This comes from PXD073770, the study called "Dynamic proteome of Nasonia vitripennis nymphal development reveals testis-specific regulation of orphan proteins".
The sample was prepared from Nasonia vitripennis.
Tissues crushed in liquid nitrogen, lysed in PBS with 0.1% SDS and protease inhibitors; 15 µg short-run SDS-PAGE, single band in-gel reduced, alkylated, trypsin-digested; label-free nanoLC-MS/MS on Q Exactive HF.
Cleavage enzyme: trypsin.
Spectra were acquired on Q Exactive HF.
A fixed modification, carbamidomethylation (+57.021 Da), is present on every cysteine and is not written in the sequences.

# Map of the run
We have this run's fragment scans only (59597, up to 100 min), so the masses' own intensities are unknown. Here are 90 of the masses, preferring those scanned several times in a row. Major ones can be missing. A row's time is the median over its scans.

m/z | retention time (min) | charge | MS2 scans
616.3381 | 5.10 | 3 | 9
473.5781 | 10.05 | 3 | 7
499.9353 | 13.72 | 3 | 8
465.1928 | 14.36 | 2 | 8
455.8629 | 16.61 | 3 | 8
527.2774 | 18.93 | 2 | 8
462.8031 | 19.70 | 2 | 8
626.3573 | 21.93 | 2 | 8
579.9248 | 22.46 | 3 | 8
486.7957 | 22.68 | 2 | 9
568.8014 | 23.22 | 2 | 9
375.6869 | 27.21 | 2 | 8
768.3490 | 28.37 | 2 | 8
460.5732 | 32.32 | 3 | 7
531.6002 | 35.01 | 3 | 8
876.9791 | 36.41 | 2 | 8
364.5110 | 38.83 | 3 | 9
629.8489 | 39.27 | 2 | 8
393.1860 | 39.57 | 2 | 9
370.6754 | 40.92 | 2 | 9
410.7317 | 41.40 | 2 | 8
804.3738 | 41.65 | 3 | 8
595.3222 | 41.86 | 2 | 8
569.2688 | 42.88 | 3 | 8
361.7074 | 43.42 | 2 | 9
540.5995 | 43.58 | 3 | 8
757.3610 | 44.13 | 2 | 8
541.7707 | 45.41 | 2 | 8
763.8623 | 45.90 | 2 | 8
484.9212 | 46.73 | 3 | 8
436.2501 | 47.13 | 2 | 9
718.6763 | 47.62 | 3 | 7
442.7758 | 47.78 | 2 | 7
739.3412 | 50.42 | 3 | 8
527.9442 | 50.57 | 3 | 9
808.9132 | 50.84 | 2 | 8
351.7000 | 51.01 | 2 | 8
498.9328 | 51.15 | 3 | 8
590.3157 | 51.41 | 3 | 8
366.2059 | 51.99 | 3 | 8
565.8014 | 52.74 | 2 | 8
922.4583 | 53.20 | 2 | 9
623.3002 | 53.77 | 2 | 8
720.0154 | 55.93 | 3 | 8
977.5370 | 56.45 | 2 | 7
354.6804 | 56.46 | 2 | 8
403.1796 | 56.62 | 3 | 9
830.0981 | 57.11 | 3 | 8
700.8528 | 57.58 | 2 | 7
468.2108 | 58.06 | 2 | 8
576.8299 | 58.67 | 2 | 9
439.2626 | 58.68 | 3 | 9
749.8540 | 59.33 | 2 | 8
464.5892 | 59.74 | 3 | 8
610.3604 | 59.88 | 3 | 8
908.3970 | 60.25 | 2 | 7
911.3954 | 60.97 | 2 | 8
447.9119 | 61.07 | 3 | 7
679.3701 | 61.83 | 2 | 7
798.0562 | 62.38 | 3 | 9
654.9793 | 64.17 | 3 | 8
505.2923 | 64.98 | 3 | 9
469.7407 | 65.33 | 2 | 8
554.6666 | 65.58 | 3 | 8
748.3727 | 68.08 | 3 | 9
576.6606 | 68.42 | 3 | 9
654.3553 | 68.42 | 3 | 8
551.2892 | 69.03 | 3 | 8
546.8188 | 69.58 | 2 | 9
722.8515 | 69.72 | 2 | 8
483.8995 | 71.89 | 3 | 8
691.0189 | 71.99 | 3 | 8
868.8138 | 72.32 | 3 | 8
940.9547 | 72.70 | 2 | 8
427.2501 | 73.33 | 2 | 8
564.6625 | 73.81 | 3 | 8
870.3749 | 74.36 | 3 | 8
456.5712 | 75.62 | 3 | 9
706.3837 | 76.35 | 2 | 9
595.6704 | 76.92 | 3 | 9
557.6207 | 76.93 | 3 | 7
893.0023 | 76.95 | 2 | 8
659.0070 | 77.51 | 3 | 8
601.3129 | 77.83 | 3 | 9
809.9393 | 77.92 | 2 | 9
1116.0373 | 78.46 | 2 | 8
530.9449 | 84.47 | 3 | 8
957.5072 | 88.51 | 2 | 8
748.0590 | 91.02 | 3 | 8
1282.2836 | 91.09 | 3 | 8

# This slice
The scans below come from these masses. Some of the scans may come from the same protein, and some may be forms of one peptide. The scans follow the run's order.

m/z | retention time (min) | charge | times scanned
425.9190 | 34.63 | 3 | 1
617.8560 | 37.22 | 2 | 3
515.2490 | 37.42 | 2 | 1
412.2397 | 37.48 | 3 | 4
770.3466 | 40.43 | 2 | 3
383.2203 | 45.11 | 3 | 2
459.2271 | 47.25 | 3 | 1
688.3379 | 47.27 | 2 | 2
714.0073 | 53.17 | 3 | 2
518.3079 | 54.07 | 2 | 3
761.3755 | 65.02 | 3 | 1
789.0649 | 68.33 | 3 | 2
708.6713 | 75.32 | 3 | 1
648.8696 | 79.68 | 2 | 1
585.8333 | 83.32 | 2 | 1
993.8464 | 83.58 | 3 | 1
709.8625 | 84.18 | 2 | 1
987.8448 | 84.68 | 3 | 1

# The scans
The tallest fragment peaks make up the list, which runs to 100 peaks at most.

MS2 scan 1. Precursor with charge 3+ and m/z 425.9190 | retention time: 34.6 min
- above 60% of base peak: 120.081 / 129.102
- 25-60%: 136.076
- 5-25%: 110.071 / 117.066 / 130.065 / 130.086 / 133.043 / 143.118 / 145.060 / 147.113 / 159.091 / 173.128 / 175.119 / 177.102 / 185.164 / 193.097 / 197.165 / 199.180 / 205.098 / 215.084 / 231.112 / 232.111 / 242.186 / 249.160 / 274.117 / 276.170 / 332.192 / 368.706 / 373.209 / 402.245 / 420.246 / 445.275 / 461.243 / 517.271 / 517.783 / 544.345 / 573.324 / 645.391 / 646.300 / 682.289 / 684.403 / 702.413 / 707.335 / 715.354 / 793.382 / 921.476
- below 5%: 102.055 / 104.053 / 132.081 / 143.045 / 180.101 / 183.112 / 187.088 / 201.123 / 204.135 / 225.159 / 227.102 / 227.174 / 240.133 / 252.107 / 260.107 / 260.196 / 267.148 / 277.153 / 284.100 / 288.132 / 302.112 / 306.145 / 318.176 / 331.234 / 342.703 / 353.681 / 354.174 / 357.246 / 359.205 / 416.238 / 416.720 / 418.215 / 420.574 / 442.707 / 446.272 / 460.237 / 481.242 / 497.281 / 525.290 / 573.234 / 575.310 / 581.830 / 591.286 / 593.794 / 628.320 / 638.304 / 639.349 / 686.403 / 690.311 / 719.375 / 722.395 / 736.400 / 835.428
Explained peaks:
175.119: y1
402.245: y3
517.271: y4
793.382: y6
921.476: y7
461.243: y7^2
517.783: y8^2
242.186: b2
225.159: b2-NH3
420.246: precursor-NH3^3
102.055: imm. E
120.081: imm. F
Peptide matches:
  KILKFEDLNR	99%
Looks chimeric with: FGTVLGQK/2 at m/z 425.25, with y1 147.113, b2 205.098, b3 306.145, y3 332.192, y4 445.275, y5 544.345, y6 645.391, y7 702.413

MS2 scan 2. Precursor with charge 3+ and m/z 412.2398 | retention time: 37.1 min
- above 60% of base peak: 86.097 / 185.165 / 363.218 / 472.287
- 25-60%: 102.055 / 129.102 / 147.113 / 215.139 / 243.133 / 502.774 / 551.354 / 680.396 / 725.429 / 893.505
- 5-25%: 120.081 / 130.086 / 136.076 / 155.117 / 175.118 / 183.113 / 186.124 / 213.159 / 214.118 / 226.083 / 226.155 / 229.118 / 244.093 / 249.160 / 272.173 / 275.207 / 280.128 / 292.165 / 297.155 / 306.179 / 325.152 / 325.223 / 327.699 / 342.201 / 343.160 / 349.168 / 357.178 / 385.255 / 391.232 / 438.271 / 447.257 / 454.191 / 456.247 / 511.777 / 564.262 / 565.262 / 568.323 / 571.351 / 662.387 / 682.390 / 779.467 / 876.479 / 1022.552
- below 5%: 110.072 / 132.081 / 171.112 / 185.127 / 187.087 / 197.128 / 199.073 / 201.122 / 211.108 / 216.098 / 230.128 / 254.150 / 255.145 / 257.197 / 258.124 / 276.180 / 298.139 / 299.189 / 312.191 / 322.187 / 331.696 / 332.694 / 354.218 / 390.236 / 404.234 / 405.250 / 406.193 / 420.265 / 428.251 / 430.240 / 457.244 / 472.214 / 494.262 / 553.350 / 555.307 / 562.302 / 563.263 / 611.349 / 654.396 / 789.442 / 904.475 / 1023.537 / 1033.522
Explained peaks:
147.113: y1
275.207: y2
438.271: y3
551.354: y4
276.180: y4^2
680.396: y5
779.467: y6
390.236: y6^2
893.505: y7
447.257: y7^2
1022.552: y8
511.777: y8^2
568.323: y9^2
213.159: b2
342.201: b3
456.247: b4
555.307: b5
129.102: y1-H2O
130.086: y1-NH3
257.197: y2-H2O
662.387: y5-H2O
331.696: y5-H2O^2
876.479: y7-NH3
502.774: y8-H2O^2
185.165: a2
428.251: a4
186.124: int(NV-CO)
201.122: int(VE-CO)
211.108: int(VE-H2O)
214.118: int(NV)
215.139: int(LE-CO)
216.098: int(EN-CO)
226.083: int(EN-H2O)
229.118: int(VE)
243.133: int(LE)
244.093: int(EN)
292.165: int(YK)
325.152: int(ENV-H2O)
343.160: int(ENV)
357.178: int(LEN)
405.250: int(LYK)
406.193: int(ELY)
86.097: imm. L/I
102.055: imm. E
136.076: imm. Y
Peptide matches:
  VLENVELYKK	99%

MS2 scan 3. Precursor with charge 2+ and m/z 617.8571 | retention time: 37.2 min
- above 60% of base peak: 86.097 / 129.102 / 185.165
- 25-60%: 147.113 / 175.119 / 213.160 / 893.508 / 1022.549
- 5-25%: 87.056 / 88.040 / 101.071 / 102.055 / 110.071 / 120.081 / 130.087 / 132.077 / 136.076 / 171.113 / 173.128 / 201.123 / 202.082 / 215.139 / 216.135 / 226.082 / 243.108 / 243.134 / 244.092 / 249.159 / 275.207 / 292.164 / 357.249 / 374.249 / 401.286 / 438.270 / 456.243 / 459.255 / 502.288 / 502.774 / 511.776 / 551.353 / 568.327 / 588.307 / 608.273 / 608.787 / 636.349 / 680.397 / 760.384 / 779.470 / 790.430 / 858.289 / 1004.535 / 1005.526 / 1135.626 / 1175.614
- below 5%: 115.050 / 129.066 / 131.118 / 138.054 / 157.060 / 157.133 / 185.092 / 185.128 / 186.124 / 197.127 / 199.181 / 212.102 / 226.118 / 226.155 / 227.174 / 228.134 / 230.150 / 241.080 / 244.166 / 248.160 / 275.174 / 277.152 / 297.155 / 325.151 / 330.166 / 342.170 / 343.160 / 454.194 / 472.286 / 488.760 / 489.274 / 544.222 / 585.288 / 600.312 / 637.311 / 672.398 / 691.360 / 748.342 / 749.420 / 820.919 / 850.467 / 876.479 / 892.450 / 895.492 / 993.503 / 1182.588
Same neutral mass as scan 2, in a different charge state and at about the same time. Shared peaks include scan 2's y2, y3, y4, y5, y6, y7, y8 and y8^2.
Explained peaks:
147.113: y1
275.207: y2
438.270: y3
551.353: y4
680.397: y5
779.470: y6
893.508: y7
1022.549: y8
511.776: y8^2
1135.626: y9
213.160: b2
456.243: b4
129.102: y1-H2O
130.087: y1-NH3
876.479: y7-NH3
1004.535: y8-H2O
1005.526: y8-NH3
502.774: y8-H2O^2
185.165: a2
215.139: int(LE-CO)
226.082: int(EN-H2O)
243.134: int(LE)
244.092: int(EN)
249.159: int(LY-CO)
277.152: int(LY)
292.164: int(YK)
325.151: int(ENV-H2O)
343.160: int(ENV)
86.097: imm. L/I
87.056: imm. N
102.055: imm. E
136.076: imm. Y
Peptide matches:
  VLENVELYKK	99%

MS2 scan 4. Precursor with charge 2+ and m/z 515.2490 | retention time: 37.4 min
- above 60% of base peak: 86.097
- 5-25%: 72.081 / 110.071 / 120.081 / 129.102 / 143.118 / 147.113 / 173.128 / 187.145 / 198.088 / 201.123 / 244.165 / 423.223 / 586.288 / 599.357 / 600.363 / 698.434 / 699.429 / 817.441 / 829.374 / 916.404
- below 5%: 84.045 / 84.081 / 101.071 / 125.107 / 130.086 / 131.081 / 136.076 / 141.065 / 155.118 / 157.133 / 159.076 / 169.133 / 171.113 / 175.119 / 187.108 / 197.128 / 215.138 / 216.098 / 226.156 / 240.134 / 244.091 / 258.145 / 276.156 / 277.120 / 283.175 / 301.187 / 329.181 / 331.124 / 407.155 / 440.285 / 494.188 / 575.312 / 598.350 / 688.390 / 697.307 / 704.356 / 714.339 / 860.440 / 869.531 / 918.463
Explained peaks:
147.113: y1
276.156: y2
423.223: y3
586.288: y4
714.339: y5
829.374: y6
916.404: y7
201.123: b2
129.102: y1-H2O
130.086: y1-NH3
258.145: y2-H2O
173.128: a2
216.098: int(DQ-CO)
244.091: int(DQ)
277.120: int(FE)
331.124: int(SDQ)
407.155: int(DQY)
494.188: int(SDQY)
84.045: imm. E-H2O
84.081: imm. K-NH3
86.097: imm. L/I
101.071: imm. Q
120.081: imm. F
136.076: imm. Y
Peptide matches:
  LSDQYFEK	99%

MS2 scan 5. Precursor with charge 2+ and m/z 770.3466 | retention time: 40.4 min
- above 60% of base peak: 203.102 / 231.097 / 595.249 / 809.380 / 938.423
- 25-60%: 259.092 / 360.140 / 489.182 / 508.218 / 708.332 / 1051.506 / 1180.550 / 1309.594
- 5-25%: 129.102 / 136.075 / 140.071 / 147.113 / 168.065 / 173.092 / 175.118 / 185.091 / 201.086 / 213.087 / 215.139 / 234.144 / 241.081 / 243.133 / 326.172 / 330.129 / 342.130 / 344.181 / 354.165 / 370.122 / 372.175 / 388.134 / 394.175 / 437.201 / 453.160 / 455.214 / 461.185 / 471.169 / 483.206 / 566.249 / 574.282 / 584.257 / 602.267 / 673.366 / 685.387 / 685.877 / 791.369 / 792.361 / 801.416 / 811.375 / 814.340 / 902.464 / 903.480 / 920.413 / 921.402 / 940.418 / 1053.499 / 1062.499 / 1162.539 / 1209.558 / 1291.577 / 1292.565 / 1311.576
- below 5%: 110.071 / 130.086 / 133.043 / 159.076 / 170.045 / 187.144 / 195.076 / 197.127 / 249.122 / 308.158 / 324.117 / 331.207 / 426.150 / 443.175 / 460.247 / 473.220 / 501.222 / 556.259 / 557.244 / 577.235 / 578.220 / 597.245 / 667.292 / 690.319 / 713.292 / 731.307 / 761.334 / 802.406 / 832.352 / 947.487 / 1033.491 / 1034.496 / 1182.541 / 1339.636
Explained peaks:
147.113: y1
234.144: y2
394.175: y3
508.218: y4
595.249: y5
708.332: y6
809.380: y7
938.423: y8
1051.506: y9
1180.550: y10
1309.594: y11
231.097: b2
360.140: b3
489.182: b4
602.267: b5
731.307: b6
832.352: b7
129.102: y1-H2O
130.086: y1-NH3
577.235: y5-H2O
578.220: y5-NH3
690.319: y6-H2O
791.369: y7-H2O
792.361: y7-NH3
920.413: y8-H2O
921.402: y8-NH3
1033.491: y9-H2O
1162.539: y10-H2O
1291.577: y11-H2O
1292.565: y11-NH3
213.087: b2-H2O
342.130: b3-H2O
471.169: b4-H2O
584.257: b5-H2O
713.292: b6-H2O
814.340: b7-H2O
203.102: a2
461.185: a4
761.334: precursor-H2O^2
187.144: int(TL-CO)
197.127: int(TL-H2O)
215.139: int(TL)
241.081: int(EE-H2O)
243.133: int(EL)
259.092: int(EE)
326.172: int(LET-H2O)
344.181: int(LET)
354.165: int(EEL-H2O)
370.122: int(EEE-H2O)
372.175: int(EEL)
388.134: int(EEE)
473.220: int(ELET)
501.222: int(EEEL)
133.043: imm. C(cam)
1034.496: y9-H2O isotope
Peptide matches:
  TEEELETLSNCSK	99%

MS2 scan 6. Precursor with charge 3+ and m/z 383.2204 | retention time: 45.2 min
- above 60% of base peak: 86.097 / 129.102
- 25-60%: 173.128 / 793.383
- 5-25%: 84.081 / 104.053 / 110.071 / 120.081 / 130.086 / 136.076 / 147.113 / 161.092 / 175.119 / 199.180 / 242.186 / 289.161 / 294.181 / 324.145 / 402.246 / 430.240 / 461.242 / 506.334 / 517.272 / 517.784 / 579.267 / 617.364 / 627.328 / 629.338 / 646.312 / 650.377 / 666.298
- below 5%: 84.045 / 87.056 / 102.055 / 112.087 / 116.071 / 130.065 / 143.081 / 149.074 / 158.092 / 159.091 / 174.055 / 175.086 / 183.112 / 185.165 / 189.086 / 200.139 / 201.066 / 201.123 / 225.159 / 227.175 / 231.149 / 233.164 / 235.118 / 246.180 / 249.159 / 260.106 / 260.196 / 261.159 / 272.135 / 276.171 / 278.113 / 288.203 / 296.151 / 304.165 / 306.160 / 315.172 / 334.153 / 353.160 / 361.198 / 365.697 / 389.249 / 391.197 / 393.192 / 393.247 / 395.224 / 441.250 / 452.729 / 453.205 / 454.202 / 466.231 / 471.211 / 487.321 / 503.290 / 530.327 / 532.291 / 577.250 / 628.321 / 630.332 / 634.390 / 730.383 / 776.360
Against scan 1, the neutral mass is about 128.10 Da lighter. Recurring here: that scan's y1, y3, y4, y6, y7^2 and y8^2.
Explained peaks:
175.119: y1
289.161: y2
402.246: y3
517.272: y4
646.312: y5
793.383: y6
461.242: y7^2
517.784: y8^2
227.175: b2
158.092: y1-NH3
272.135: y2-NH3
776.360: y6-NH3
452.729: y7-NH3^2
199.180: a2
84.045: imm. E-H2O
84.081: imm. K-NH3
86.097: imm. L/I
87.056: imm. N
102.055: imm. E
112.087: imm. R-NH3
120.081: imm. F
Peptide matches:
  ILKFEDLNR	99%

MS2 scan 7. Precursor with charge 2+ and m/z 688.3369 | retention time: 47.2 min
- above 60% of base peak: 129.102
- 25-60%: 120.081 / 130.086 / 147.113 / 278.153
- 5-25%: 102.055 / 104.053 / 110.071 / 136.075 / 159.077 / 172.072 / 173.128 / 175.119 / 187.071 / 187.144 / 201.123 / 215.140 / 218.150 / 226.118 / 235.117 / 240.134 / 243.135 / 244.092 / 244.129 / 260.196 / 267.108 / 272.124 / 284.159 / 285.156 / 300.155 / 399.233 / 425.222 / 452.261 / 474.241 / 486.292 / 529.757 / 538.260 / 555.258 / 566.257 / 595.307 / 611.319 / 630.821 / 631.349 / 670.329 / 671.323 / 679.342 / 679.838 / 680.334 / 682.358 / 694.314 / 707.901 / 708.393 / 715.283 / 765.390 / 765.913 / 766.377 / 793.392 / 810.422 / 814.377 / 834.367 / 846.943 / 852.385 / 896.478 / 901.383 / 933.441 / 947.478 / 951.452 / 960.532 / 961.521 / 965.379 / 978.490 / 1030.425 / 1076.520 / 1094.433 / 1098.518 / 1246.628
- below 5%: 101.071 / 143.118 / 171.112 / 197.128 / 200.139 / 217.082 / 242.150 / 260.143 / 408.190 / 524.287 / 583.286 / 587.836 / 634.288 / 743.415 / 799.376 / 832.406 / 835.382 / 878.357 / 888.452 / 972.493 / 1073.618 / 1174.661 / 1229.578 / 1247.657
Explained peaks:
147.113: y1
278.153: y2
425.222: y3
524.287: y4
611.319: y5
682.358: y6
810.422: y7
947.478: y8
474.241: y8^2
1076.520: y9
595.307: y10^2
630.821: y11^2
187.071: b2
300.155: b3
566.257: b5
694.314: b6
852.385: b8
951.452: b9
1098.518: b10
129.102: y1-H2O
130.086: y1-NH3
260.143: y2-H2O
408.190: y3-NH3
793.392: y7-NH3
529.757: y9-H2O^2
834.367: b8-H2O
933.441: b9-H2O
159.077: a2
538.260: a5
215.140: int(IE-CO)
243.135: int(IE)
267.108: int(EH)
101.071: imm. Q
102.055: imm. E
104.053: imm. M
110.071: imm. H
120.081: imm. F
Peptide matches:
  DAIEHQASVFMK	99%

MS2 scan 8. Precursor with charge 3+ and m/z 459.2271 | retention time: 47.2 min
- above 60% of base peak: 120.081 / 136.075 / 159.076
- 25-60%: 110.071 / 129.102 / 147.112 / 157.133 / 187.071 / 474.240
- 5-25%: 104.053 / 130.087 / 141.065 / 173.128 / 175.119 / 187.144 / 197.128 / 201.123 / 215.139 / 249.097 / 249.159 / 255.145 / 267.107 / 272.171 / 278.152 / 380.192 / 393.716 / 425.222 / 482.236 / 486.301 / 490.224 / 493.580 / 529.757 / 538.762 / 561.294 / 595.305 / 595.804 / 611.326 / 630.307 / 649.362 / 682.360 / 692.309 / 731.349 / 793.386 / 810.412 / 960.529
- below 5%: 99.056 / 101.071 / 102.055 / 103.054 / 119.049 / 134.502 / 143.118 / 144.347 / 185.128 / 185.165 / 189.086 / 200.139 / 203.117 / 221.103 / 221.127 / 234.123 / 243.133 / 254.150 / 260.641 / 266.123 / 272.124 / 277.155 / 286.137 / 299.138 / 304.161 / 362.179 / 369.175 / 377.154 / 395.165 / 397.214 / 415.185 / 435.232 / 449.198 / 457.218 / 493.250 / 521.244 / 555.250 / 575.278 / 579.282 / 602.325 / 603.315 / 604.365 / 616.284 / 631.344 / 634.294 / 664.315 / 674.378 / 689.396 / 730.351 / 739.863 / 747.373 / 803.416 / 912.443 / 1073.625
The same neutral mass as scan 7, in a different charge state and at about the same time. The peaks in common include that scan's y1, y2, y3, y5, y6, y7, y8^2 and y10^2.
Explained peaks:
147.112: y1
278.152: y2
425.222: y3
611.326: y5
682.360: y6
810.412: y7
474.240: y8^2
538.762: y9^2
595.305: y10^2
187.071: b2
129.102: y1-H2O
130.087: y1-NH3
793.386: y7-NH3
529.757: y9-H2O^2
159.076: a2
157.133: int(AI-CO)
185.128: int(AI)
215.139: int(IE-CO)
243.133: int(IE)
249.097: int(EH-H2O)
266.123: int(HQ)
267.107: int(EH)
362.179: int(IEH-H2O)
377.154: int(EHQ-H2O)
380.192: int(IEH)
395.165: int(EHQ)
101.071: imm. Q
102.055: imm. E
104.053: imm. M
110.071: imm. H
120.081: imm. F
595.804: y10^2 isotope
Peptide matches:
  DAIEHQASVFMK	99%

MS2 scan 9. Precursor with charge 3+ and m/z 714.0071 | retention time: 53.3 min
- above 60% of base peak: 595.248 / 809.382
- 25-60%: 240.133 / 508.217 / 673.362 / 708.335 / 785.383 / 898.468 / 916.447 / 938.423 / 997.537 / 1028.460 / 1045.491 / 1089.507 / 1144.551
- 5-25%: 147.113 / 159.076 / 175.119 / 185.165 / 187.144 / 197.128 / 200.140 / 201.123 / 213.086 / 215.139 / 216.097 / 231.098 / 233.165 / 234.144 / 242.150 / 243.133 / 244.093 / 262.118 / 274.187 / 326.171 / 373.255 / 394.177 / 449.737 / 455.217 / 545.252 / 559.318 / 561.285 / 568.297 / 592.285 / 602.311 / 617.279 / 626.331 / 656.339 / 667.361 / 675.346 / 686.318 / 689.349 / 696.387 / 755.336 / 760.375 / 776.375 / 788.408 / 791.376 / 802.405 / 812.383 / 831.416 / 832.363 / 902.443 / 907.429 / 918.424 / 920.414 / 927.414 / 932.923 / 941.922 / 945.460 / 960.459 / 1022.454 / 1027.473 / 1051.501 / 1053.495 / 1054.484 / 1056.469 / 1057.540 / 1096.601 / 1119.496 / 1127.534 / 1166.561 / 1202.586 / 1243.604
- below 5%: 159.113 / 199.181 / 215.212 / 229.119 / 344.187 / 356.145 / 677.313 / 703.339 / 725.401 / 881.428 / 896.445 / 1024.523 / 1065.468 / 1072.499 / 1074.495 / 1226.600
Against scan 5, the neutral mass is about 600.32 Da heavier. Recurring here: that scan's y2, y3, y4, y5, y6, y7, y8 and y9. Shifted by that mass: scan 5's b2 to 831.416 (b8 here), b3 to 960.459 (b9 here), b4 to 1089.507 (b10 here), b5 to 1202.586 (b11 here).
Explained peaks:
147.113: y1
234.144: y2
394.177: y3
508.217: y4
595.248: y5
708.335: y6
809.382: y7
938.423: y8
1051.501: y9
941.922: y16^2
159.076: b2
831.416: b8
960.459: b9
1089.507: b10
545.252: b10^2
1202.586: b11
791.376: y7-H2O
920.414: y8-H2O
932.923: y16-H2O^2
240.133: b3-H2O
455.217: b5-H2O
Peptide matches:
  ASVSQKTEEELETLSNCSK	99%
Looks chimeric with: MAKPEEVLVVENENGEVVR/3 at m/z 714.37, with y1 175.119, y2 274.187, y3 373.255, y5 559.318, y6 673.362, b6 686.318, b7 785.383, y7 802.405, b8 898.468, y8 916.447, b9 997.537, y9 1045.491, b10 1096.601, y10 1144.551

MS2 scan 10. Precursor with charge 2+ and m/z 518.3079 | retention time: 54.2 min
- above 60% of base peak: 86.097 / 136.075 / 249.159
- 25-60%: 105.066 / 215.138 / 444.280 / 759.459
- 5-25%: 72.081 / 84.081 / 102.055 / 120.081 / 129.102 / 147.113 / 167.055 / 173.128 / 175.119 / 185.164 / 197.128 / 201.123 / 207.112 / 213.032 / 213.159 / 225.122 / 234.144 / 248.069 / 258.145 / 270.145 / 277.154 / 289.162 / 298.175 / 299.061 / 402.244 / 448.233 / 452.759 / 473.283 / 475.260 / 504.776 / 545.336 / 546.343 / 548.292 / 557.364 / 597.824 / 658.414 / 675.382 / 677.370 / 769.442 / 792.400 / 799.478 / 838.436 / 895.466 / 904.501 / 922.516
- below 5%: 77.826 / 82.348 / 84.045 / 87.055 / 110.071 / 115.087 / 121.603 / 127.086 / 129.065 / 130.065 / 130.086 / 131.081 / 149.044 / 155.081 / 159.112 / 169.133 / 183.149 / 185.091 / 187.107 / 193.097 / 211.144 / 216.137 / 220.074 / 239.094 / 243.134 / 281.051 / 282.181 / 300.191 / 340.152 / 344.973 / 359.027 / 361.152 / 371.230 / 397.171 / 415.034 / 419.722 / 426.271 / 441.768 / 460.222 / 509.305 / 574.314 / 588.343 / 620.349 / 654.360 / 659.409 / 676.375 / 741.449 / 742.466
Explained peaks:
147.113: y1
234.144: y2
444.280: y4
557.364: y5
658.414: y6
759.459: y7
922.516: y8
277.154: b2
129.102: y1-H2O
130.086: y1-NH3
216.137: y2-H2O
426.271: y4-H2O
741.449: y7-H2O
371.230: y7-H2O^2
452.759: y8-H2O^2
249.159: a2
509.305: precursor-H2O^2
173.128: int(LS-CO)
183.149: int(LP-CO)
197.128: int(TL-H2O)
201.123: int(LS)
211.144: int(LP)
215.138: int(TL)
298.175: int(PLS)
84.081: imm. K-NH3
86.097: imm. L/I
136.075: imm. Y
Peptide matches:
  LYTTLPLSK	99%
Looks chimeric with: SCLVSLGYSIGKDR/3 at m/z 518.94, with y1 175.119, b2 248.069, b3 361.152, b4 460.222, y4 475.260, y5 588.343, y7 838.436, y8 895.466

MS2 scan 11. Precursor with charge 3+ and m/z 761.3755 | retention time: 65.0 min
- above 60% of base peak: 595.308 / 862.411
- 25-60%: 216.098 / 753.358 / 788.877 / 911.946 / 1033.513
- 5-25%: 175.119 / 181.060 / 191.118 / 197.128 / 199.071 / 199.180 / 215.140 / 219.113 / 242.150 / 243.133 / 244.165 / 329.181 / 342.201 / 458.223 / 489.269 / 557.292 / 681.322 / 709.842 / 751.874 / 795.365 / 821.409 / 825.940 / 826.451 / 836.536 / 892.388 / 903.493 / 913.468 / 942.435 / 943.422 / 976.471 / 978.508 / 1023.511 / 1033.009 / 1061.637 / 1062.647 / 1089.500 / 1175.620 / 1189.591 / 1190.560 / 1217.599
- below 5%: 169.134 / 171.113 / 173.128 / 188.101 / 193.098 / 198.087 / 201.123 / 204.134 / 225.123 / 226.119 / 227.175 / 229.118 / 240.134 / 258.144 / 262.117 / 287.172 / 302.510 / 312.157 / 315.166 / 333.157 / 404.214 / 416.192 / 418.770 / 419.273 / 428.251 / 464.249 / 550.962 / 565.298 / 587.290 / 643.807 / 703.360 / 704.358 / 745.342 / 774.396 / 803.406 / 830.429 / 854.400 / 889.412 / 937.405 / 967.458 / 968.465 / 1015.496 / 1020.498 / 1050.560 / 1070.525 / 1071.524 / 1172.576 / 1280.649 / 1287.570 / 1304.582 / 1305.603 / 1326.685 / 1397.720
Explained peaks:
175.119: y1
489.269: y9^2
595.308: y11^2
709.842: y14^2
753.358: y15^2
788.877: y16^2
862.411: y17^2
911.946: y18^2
1033.009: y20^2
216.098: b2
329.181: b3
458.223: b4
557.292: b5
704.358: b6
976.471: b10
703.360: y6-NH3
774.396: y7-NH3
1172.576: y11-NH3
967.458: y19-H2O^2
198.087: b2-H2O
199.071: b2-NH3
312.157: b3-NH3
188.101: a2
171.113: int(VA)
191.118: int(FA-CO)
201.123: int(EV-CO)
215.140: int(LE-CO)
219.113: int(FA)
225.123: int(LE-H2O)
229.118: int(EV)
240.134: int(SVA-H2O)
242.150: int(QL)
243.133: int(LE)
258.144: int(SVA)
315.166: int(SVAG)
333.157: int(GQF)
342.201: int(LEV)
1033.513: y20^2 isotope
Peptide matches:
  SQLEVFASGGDPDSVAGQFGRR with an M+2 precursor	99%

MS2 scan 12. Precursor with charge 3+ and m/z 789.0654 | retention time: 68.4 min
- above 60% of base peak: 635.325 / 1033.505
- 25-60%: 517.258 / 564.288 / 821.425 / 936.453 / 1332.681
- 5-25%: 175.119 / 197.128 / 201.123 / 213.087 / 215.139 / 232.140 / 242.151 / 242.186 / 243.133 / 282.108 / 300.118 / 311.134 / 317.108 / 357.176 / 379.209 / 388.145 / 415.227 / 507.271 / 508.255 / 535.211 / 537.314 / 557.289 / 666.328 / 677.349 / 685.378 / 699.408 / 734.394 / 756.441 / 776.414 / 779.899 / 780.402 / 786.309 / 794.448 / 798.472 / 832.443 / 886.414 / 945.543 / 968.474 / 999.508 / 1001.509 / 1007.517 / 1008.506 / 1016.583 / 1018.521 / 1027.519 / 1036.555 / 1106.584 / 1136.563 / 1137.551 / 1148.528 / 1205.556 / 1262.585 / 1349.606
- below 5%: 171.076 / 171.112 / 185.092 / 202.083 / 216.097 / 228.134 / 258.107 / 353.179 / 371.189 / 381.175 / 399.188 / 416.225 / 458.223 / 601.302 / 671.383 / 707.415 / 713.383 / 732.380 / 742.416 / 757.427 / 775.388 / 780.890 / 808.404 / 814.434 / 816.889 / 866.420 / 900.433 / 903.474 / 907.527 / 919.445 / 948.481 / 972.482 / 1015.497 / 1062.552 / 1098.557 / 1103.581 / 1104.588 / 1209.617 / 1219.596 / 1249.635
Explained peaks:
175.119: y1
232.140: y2
379.209: y3
507.271: y4
564.288: y5
635.325: y6
734.394: y7
821.425: y8
936.453: y9
1033.505: y10
517.258: y10^2
1148.528: y11
1205.556: y12
1262.585: y13
1349.606: y14
242.186: b2
699.408: b6
798.472: b7
945.543: b8
1016.583: b9
1332.681: b13
1015.497: y10-H2O
508.255: y10-H2O^2
171.112: int(VA)
185.092: int(DP-CO)
202.083: int(SGG)
213.087: int(DP)
215.139: int(LE-CO)
216.097: int(SQ)
228.134: int(VAG)
242.151: int(QL)
243.133: int(LE)
282.108: int(PDS-H2O)
300.118: int(PDS)
317.108: int(SGGD)
399.188: int(PDSV)
458.223: int(SQLE)
Peptide matches:
  IKSQLEVFASGGDPDSVAGQFGR	99%

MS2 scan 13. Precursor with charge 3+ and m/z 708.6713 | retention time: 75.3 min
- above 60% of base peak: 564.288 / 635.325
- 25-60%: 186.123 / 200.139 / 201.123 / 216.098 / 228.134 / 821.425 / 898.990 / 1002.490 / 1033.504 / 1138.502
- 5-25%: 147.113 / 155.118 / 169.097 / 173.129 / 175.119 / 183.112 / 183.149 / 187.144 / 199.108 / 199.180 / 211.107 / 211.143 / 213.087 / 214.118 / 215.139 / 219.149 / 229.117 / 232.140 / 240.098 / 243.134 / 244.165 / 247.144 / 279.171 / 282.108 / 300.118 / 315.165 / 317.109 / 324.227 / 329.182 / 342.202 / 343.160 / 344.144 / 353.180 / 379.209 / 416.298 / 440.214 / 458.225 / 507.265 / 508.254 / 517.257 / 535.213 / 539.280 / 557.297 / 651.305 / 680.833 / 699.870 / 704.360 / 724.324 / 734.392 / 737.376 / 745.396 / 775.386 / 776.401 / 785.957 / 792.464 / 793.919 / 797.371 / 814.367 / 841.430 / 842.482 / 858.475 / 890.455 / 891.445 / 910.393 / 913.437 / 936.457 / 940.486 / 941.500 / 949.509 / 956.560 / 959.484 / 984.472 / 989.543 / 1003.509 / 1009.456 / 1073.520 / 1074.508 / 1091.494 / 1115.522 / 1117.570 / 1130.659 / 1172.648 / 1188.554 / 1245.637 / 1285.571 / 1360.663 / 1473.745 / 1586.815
Relative to scan 12, this peptide measures about 241.18 Da lighter. Recurring here: scan 12's y4, y5, y6, y7, y8, y9, y10 and y10^2. Shifted by that mass: scan 12's b6 to 458.225 (b4 here), b7 to 557.297 (b5 here), b8 to 704.360 (b6 here), b13 to 1091.494 (b11 here).
Explained peaks:
175.119: y1
232.140: y2
379.209: y3
507.265: y4
564.288: y5
635.325: y6
734.392: y7
821.425: y8
936.457: y9
1033.504: y10
517.257: y10^2
216.098: b2
329.182: b3
458.225: b4
557.297: b5
704.360: b6
1091.494: b11
1188.554: b12
508.254: y10-H2O^2
440.214: b4-H2O
539.280: b5-H2O
1285.571: b13-H2O
228.134: int(VAG)
282.108: int(PDS-H2O)
300.118: int(PDS)
315.165: int(SVAG)
317.109: int(SGGD)
342.202: int(LEV)
Peptide matches:
  SQLEVFASGGDPDSVAGQFGR	99%
Looks chimeric with: DLDAPREPDEFL/2 at m/z 708.84, with b2 229.117, y2 279.171, b3 344.144, y8 1002.490, b9 1009.456, y9 1073.520, b10 1138.502

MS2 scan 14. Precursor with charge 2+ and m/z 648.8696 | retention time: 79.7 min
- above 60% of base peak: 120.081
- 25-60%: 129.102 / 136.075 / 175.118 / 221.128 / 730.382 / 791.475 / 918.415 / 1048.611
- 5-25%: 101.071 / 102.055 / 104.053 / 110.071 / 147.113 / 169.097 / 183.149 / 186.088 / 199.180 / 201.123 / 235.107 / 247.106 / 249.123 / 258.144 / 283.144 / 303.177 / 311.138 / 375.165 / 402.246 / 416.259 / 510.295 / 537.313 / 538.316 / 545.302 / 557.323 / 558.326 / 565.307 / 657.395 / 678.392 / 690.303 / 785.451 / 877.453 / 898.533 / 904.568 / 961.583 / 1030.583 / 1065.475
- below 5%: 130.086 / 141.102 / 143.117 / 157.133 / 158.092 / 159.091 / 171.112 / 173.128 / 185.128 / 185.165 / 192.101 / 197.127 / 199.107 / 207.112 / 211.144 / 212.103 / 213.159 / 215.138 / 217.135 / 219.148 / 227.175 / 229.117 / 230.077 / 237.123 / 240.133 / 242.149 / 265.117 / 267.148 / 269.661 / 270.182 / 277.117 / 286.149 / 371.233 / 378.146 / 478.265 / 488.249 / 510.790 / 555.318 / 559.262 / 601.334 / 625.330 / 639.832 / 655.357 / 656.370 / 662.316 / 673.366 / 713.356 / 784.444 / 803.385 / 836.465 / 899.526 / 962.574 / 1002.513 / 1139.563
Explained peaks:
175.118: y1
303.177: y2
402.246: y3
565.307: y4
678.392: y5
791.475: y6
961.583: y8
1048.611: y9
249.123: b2
158.092: y1-NH3
286.149: y2-NH3
375.165: b4-H2O
488.249: b5-H2O
601.334: b6-H2O
221.128: a2
143.117: int(GI-CO)
171.112: int(GI)
199.180: int(IL-CO)
207.112: int(FS-CO)
227.175: int(IL)
235.107: int(FS)
240.133: int(SGI-H2O)
258.144: int(SGI)
101.071: imm. Q
120.081: imm. F
136.075: imm. Y
Peptide matches:
  TFSGILLYVQR	99%

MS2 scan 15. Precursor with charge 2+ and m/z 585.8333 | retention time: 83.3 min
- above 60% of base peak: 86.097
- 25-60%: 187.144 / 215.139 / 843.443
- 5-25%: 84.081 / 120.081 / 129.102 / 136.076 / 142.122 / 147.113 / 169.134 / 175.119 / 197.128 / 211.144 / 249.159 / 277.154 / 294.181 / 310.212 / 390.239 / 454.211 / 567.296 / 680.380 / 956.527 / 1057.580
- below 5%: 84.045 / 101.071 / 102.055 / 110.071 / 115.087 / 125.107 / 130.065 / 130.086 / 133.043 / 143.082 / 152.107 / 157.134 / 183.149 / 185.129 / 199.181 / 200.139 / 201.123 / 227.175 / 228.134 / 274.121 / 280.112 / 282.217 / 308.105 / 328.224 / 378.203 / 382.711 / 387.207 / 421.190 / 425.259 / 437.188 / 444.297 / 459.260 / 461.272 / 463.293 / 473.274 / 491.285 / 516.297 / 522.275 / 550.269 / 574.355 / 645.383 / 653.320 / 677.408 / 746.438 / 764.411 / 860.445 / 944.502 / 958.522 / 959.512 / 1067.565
Explained peaks:
147.113: y1
294.181: y2
454.211: y3
567.296: y4
680.380: y5
843.443: y6
956.527: y7
1057.580: y8
215.139: b2
328.224: b3
491.285: b4
129.102: y1-H2O
130.086: y1-NH3
277.154: y2-NH3
437.188: y3-NH3
550.269: y4-NH3
197.128: b2-H2O
310.212: b3-H2O
473.274: b4-H2O
187.144: a2
463.293: a4
199.181: int(LL-CO)
227.175: int(LL)
274.121: int(LC)
280.112: int(CF-CO)
308.105: int(CF)
378.203: int(TIY)
387.207: int(LLC)
390.239: int(IYL)
421.190: int(LCF)
84.081: imm. K-NH3
86.097: imm. L/I
120.081: imm. F
133.043: imm. C(cam)
136.076: imm. Y
Peptide matches:
  LTIYLLCFK	99%

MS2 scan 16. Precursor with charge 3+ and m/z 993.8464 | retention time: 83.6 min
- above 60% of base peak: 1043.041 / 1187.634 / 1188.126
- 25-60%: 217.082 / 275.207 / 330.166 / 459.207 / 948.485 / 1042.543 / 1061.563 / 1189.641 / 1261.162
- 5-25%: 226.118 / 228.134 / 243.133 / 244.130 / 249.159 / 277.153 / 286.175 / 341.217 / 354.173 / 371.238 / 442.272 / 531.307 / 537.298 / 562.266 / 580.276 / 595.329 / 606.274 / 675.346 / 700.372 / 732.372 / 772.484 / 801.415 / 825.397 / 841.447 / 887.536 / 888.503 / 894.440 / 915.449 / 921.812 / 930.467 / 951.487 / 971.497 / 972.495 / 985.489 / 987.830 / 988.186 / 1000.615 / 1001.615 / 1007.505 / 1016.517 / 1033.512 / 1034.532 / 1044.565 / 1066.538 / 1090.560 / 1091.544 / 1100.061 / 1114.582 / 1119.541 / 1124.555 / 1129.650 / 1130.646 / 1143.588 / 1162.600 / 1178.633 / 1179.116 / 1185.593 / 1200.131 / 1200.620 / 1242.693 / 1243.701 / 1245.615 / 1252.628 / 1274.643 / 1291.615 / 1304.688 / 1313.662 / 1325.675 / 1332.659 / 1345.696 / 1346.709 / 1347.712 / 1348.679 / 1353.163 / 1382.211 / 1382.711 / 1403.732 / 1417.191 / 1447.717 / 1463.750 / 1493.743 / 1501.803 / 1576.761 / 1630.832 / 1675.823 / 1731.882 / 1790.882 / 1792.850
Explained peaks:
531.307: y5
772.484: y7
887.536: y8
1000.615: y9
1129.650: y10
930.467: y16^2
1043.041: y18^2
1100.061: y19^2
1143.588: y20^2
1200.131: y21^2
286.175: b3
580.276: b5
894.440: b8
1119.541: b10
442.272: y4-H2O
985.489: y17-H2O^2
1034.532: y18-NH3^2
1091.544: y19-NH3^2
562.266: b5-H2O
675.346: b6-H2O
987.830: precursor-NH3^3
1001.615: y9 isotope
1130.646: y10 isotope
Peptide matches:
  LATFM(ox)ISNPQQ(deam)TEEELEIDLKAEIAK with an M+1 precursor	40%
  LATFM(ox)ISNPQQTEEELEIDLKAEIAK with an M+2 precursor	25%
  LATFM(ox)ISNPQ(deam)QTEEELEIDLKAEIAK with an M+1 precursor	15%
  LATFM(ox)ISN(deam)PQQTEEELEIDLKAEIAK with an M+1 precursor	5%
A deamidated peptide is hard to tell from a heavier isotope of the unmodified one.

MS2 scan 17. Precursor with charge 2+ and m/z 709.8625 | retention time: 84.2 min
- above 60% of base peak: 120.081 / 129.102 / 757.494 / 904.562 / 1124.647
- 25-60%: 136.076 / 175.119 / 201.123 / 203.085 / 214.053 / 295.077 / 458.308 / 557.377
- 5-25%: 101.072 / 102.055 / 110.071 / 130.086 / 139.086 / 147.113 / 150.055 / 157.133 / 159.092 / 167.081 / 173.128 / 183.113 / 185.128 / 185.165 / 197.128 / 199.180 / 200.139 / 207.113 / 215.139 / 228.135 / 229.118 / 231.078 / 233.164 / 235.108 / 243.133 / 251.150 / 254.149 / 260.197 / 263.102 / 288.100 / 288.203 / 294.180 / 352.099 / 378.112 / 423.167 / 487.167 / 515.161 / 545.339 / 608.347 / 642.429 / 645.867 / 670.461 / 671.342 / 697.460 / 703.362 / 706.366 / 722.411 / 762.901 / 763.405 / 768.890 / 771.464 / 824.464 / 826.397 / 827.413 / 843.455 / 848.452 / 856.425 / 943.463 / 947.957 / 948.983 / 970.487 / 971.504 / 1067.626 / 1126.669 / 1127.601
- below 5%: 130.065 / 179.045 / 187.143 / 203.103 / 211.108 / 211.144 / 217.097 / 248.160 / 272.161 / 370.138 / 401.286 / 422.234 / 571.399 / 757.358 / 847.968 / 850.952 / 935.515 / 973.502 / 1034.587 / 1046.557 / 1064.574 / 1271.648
Explained peaks:
175.119: y1
288.203: y2
401.286: y3
458.308: y4
557.377: y5
670.461: y6
757.494: y7
904.562: y8
1067.626: y9
1124.647: y10
295.077: b2
352.099: b3
515.161: b4
231.078: b2-CH4SO
288.100: b3-CH4SO
487.167: a4
173.128: int(SL-CO)
183.113: int(SL-H2O)
201.123: int(SL)
207.113: int(FS-CO)
217.097: int(FS-H2O)
235.108: int(FS)
120.081: imm. F
136.076: imm. Y
Peptide matches:
  M(ox)M(ox)GYFSLVGLLR	99%

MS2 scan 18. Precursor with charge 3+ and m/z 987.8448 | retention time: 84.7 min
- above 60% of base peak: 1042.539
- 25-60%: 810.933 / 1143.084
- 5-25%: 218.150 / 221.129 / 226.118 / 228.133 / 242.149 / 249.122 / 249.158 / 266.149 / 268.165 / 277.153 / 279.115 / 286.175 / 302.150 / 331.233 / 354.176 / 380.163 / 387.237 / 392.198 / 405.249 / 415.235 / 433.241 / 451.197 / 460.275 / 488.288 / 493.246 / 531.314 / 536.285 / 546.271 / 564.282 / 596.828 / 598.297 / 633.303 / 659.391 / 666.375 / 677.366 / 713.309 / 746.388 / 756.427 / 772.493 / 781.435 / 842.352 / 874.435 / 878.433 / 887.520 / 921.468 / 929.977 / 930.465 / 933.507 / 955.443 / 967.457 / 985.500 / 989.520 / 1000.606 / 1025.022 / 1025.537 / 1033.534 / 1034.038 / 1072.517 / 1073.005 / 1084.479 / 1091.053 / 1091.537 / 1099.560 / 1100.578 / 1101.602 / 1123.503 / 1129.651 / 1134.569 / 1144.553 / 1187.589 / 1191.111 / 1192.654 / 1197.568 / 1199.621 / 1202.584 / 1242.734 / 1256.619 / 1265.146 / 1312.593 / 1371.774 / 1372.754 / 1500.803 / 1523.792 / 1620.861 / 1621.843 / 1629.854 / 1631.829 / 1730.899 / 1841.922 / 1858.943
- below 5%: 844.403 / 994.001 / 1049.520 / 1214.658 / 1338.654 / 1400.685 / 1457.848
Explained peaks:
218.150: y2
331.233: y3
460.275: y4
531.314: y5
772.493: y7
887.520: y8
1000.606: y9
1129.651: y10
1242.734: y11
1371.774: y12
1500.803: y13
1629.854: y14
1730.899: y15
1858.943: y16
929.977: y16^2
994.001: y17^2
1042.539: y18^2
1099.560: y19^2
1143.084: y20^2
1199.621: y21^2
1265.146: y22^2
1338.654: y23^2
286.175: b3
433.241: b4
564.282: b5
677.366: b6
878.433: b8
1841.922: y16-NH3
921.468: y16-NH3^2
985.500: y17-NH3^2
1033.534: y18-H2O^2
1034.038: y18-NH3^2
1091.053: y19-NH3^2
1134.569: y20-NH3^2
1191.111: y21-NH3^2
1256.619: y22-NH3^2
268.165: b3-H2O
415.235: b4-H2O
546.271: b5-H2O
746.388: b7-H2O
405.249: a4
536.285: a5
221.129: int(TF-CO)
226.118: int(PQ)
249.122: int(TF)
279.115: int(FM)
354.176: int(PQQ)
380.163: int(TFM)
392.198: int(FMI)
451.197: int(ATFM)
493.246: int(TFMI)
713.309: int(PQQTEE)
Peptide matches:
  LATFMISNPQQTEEELEIDLKAEIAK	99%

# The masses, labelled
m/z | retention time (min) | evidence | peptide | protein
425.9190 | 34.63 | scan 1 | KILKFEDLNR | Eukaryotic translation initiation factor 3 subunit L (A0A7M7G384)
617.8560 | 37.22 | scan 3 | VLENVELYKK | Eukaryotic translation initiation factor 3 subunit L (A0A7M7G384)
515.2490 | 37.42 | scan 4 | LSDQYFEK | Eukaryotic translation initiation factor 3 subunit L (A0A7M7G384)
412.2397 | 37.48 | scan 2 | VLENVELYKK | Eukaryotic translation initiation factor 3 subunit L (A0A7M7G384)
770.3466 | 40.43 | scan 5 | TEEELETLSNCSK | Eukaryotic translation initiation factor 3 subunit L (A0A7M7G384)
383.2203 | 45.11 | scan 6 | ILKFEDLNR | Eukaryotic translation initiation factor 3 subunit L (A0A7M7G384)
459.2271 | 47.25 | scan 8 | DAIEHQASVFMK | Eukaryotic translation initiation factor 3 subunit L (A0A7M7G384)
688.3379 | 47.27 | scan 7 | DAIEHQASVFMK | Eukaryotic translation initiation factor 3 subunit L (A0A7M7G384)
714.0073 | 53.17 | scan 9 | ASVSQKTEEELETLSNCSK | Eukaryotic translation initiation factor 3 subunit L (A0A7M7G384)
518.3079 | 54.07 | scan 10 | LYTTLPLSK | Eukaryotic translation initiation factor 3 subunit L (A0A7M7G384)
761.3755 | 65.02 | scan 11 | SQLEVFASGGDPDSVAGQFGRR with an M+2 precursor | Eukaryotic translation initiation factor 3 subunit L (A0A7M7G384)
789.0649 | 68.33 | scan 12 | IKSQLEVFASGGDPDSVAGQFGR | Eukaryotic translation initiation factor 3 subunit L (A0A7M7G384)
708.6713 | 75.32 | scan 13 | SQLEVFASGGDPDSVAGQFGR | Eukaryotic translation initiation factor 3 subunit L (A0A7M7G384)
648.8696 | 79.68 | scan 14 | TFSGILLYVQR | Eukaryotic translation initiation factor 3 subunit L (A0A7M7G384)
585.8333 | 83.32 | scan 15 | LTIYLLCFK | Eukaryotic translation initiation factor 3 subunit L (A0A7M7G384)
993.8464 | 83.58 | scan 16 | LATFM(ox)ISNPQQ(deam)TEEELEIDLKAEIAK with an M+1 precursor (uncertain) | Eukaryotic translation initiation factor 3 subunit L (A0A7M7G384)
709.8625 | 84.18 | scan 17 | M(ox)M(ox)GYFSLVGLLR | Eukaryotic translation initiation factor 3 subunit L (A0A7M7G384)
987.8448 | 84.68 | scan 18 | LATFMISNPQQTEEELEIDLKAEIAK | Eukaryotic translation initiation factor 3 subunit L (A0A7M7G384)

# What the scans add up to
- Scans 1, 2, 3, 4, 5, 6, 7, 8, 9, 10, 11, 12, 13, 14, 15, 16, 17 and 18: 15 peptides of Eukaryotic translation initiation factor 3 subunit L (100114220, A0A7M7G384). These scans cover residues 68-75, 166-184, 204-227, 232-243, 257-266, 299-309, 403-414, 431-474 and 526-535 of its 542 residues.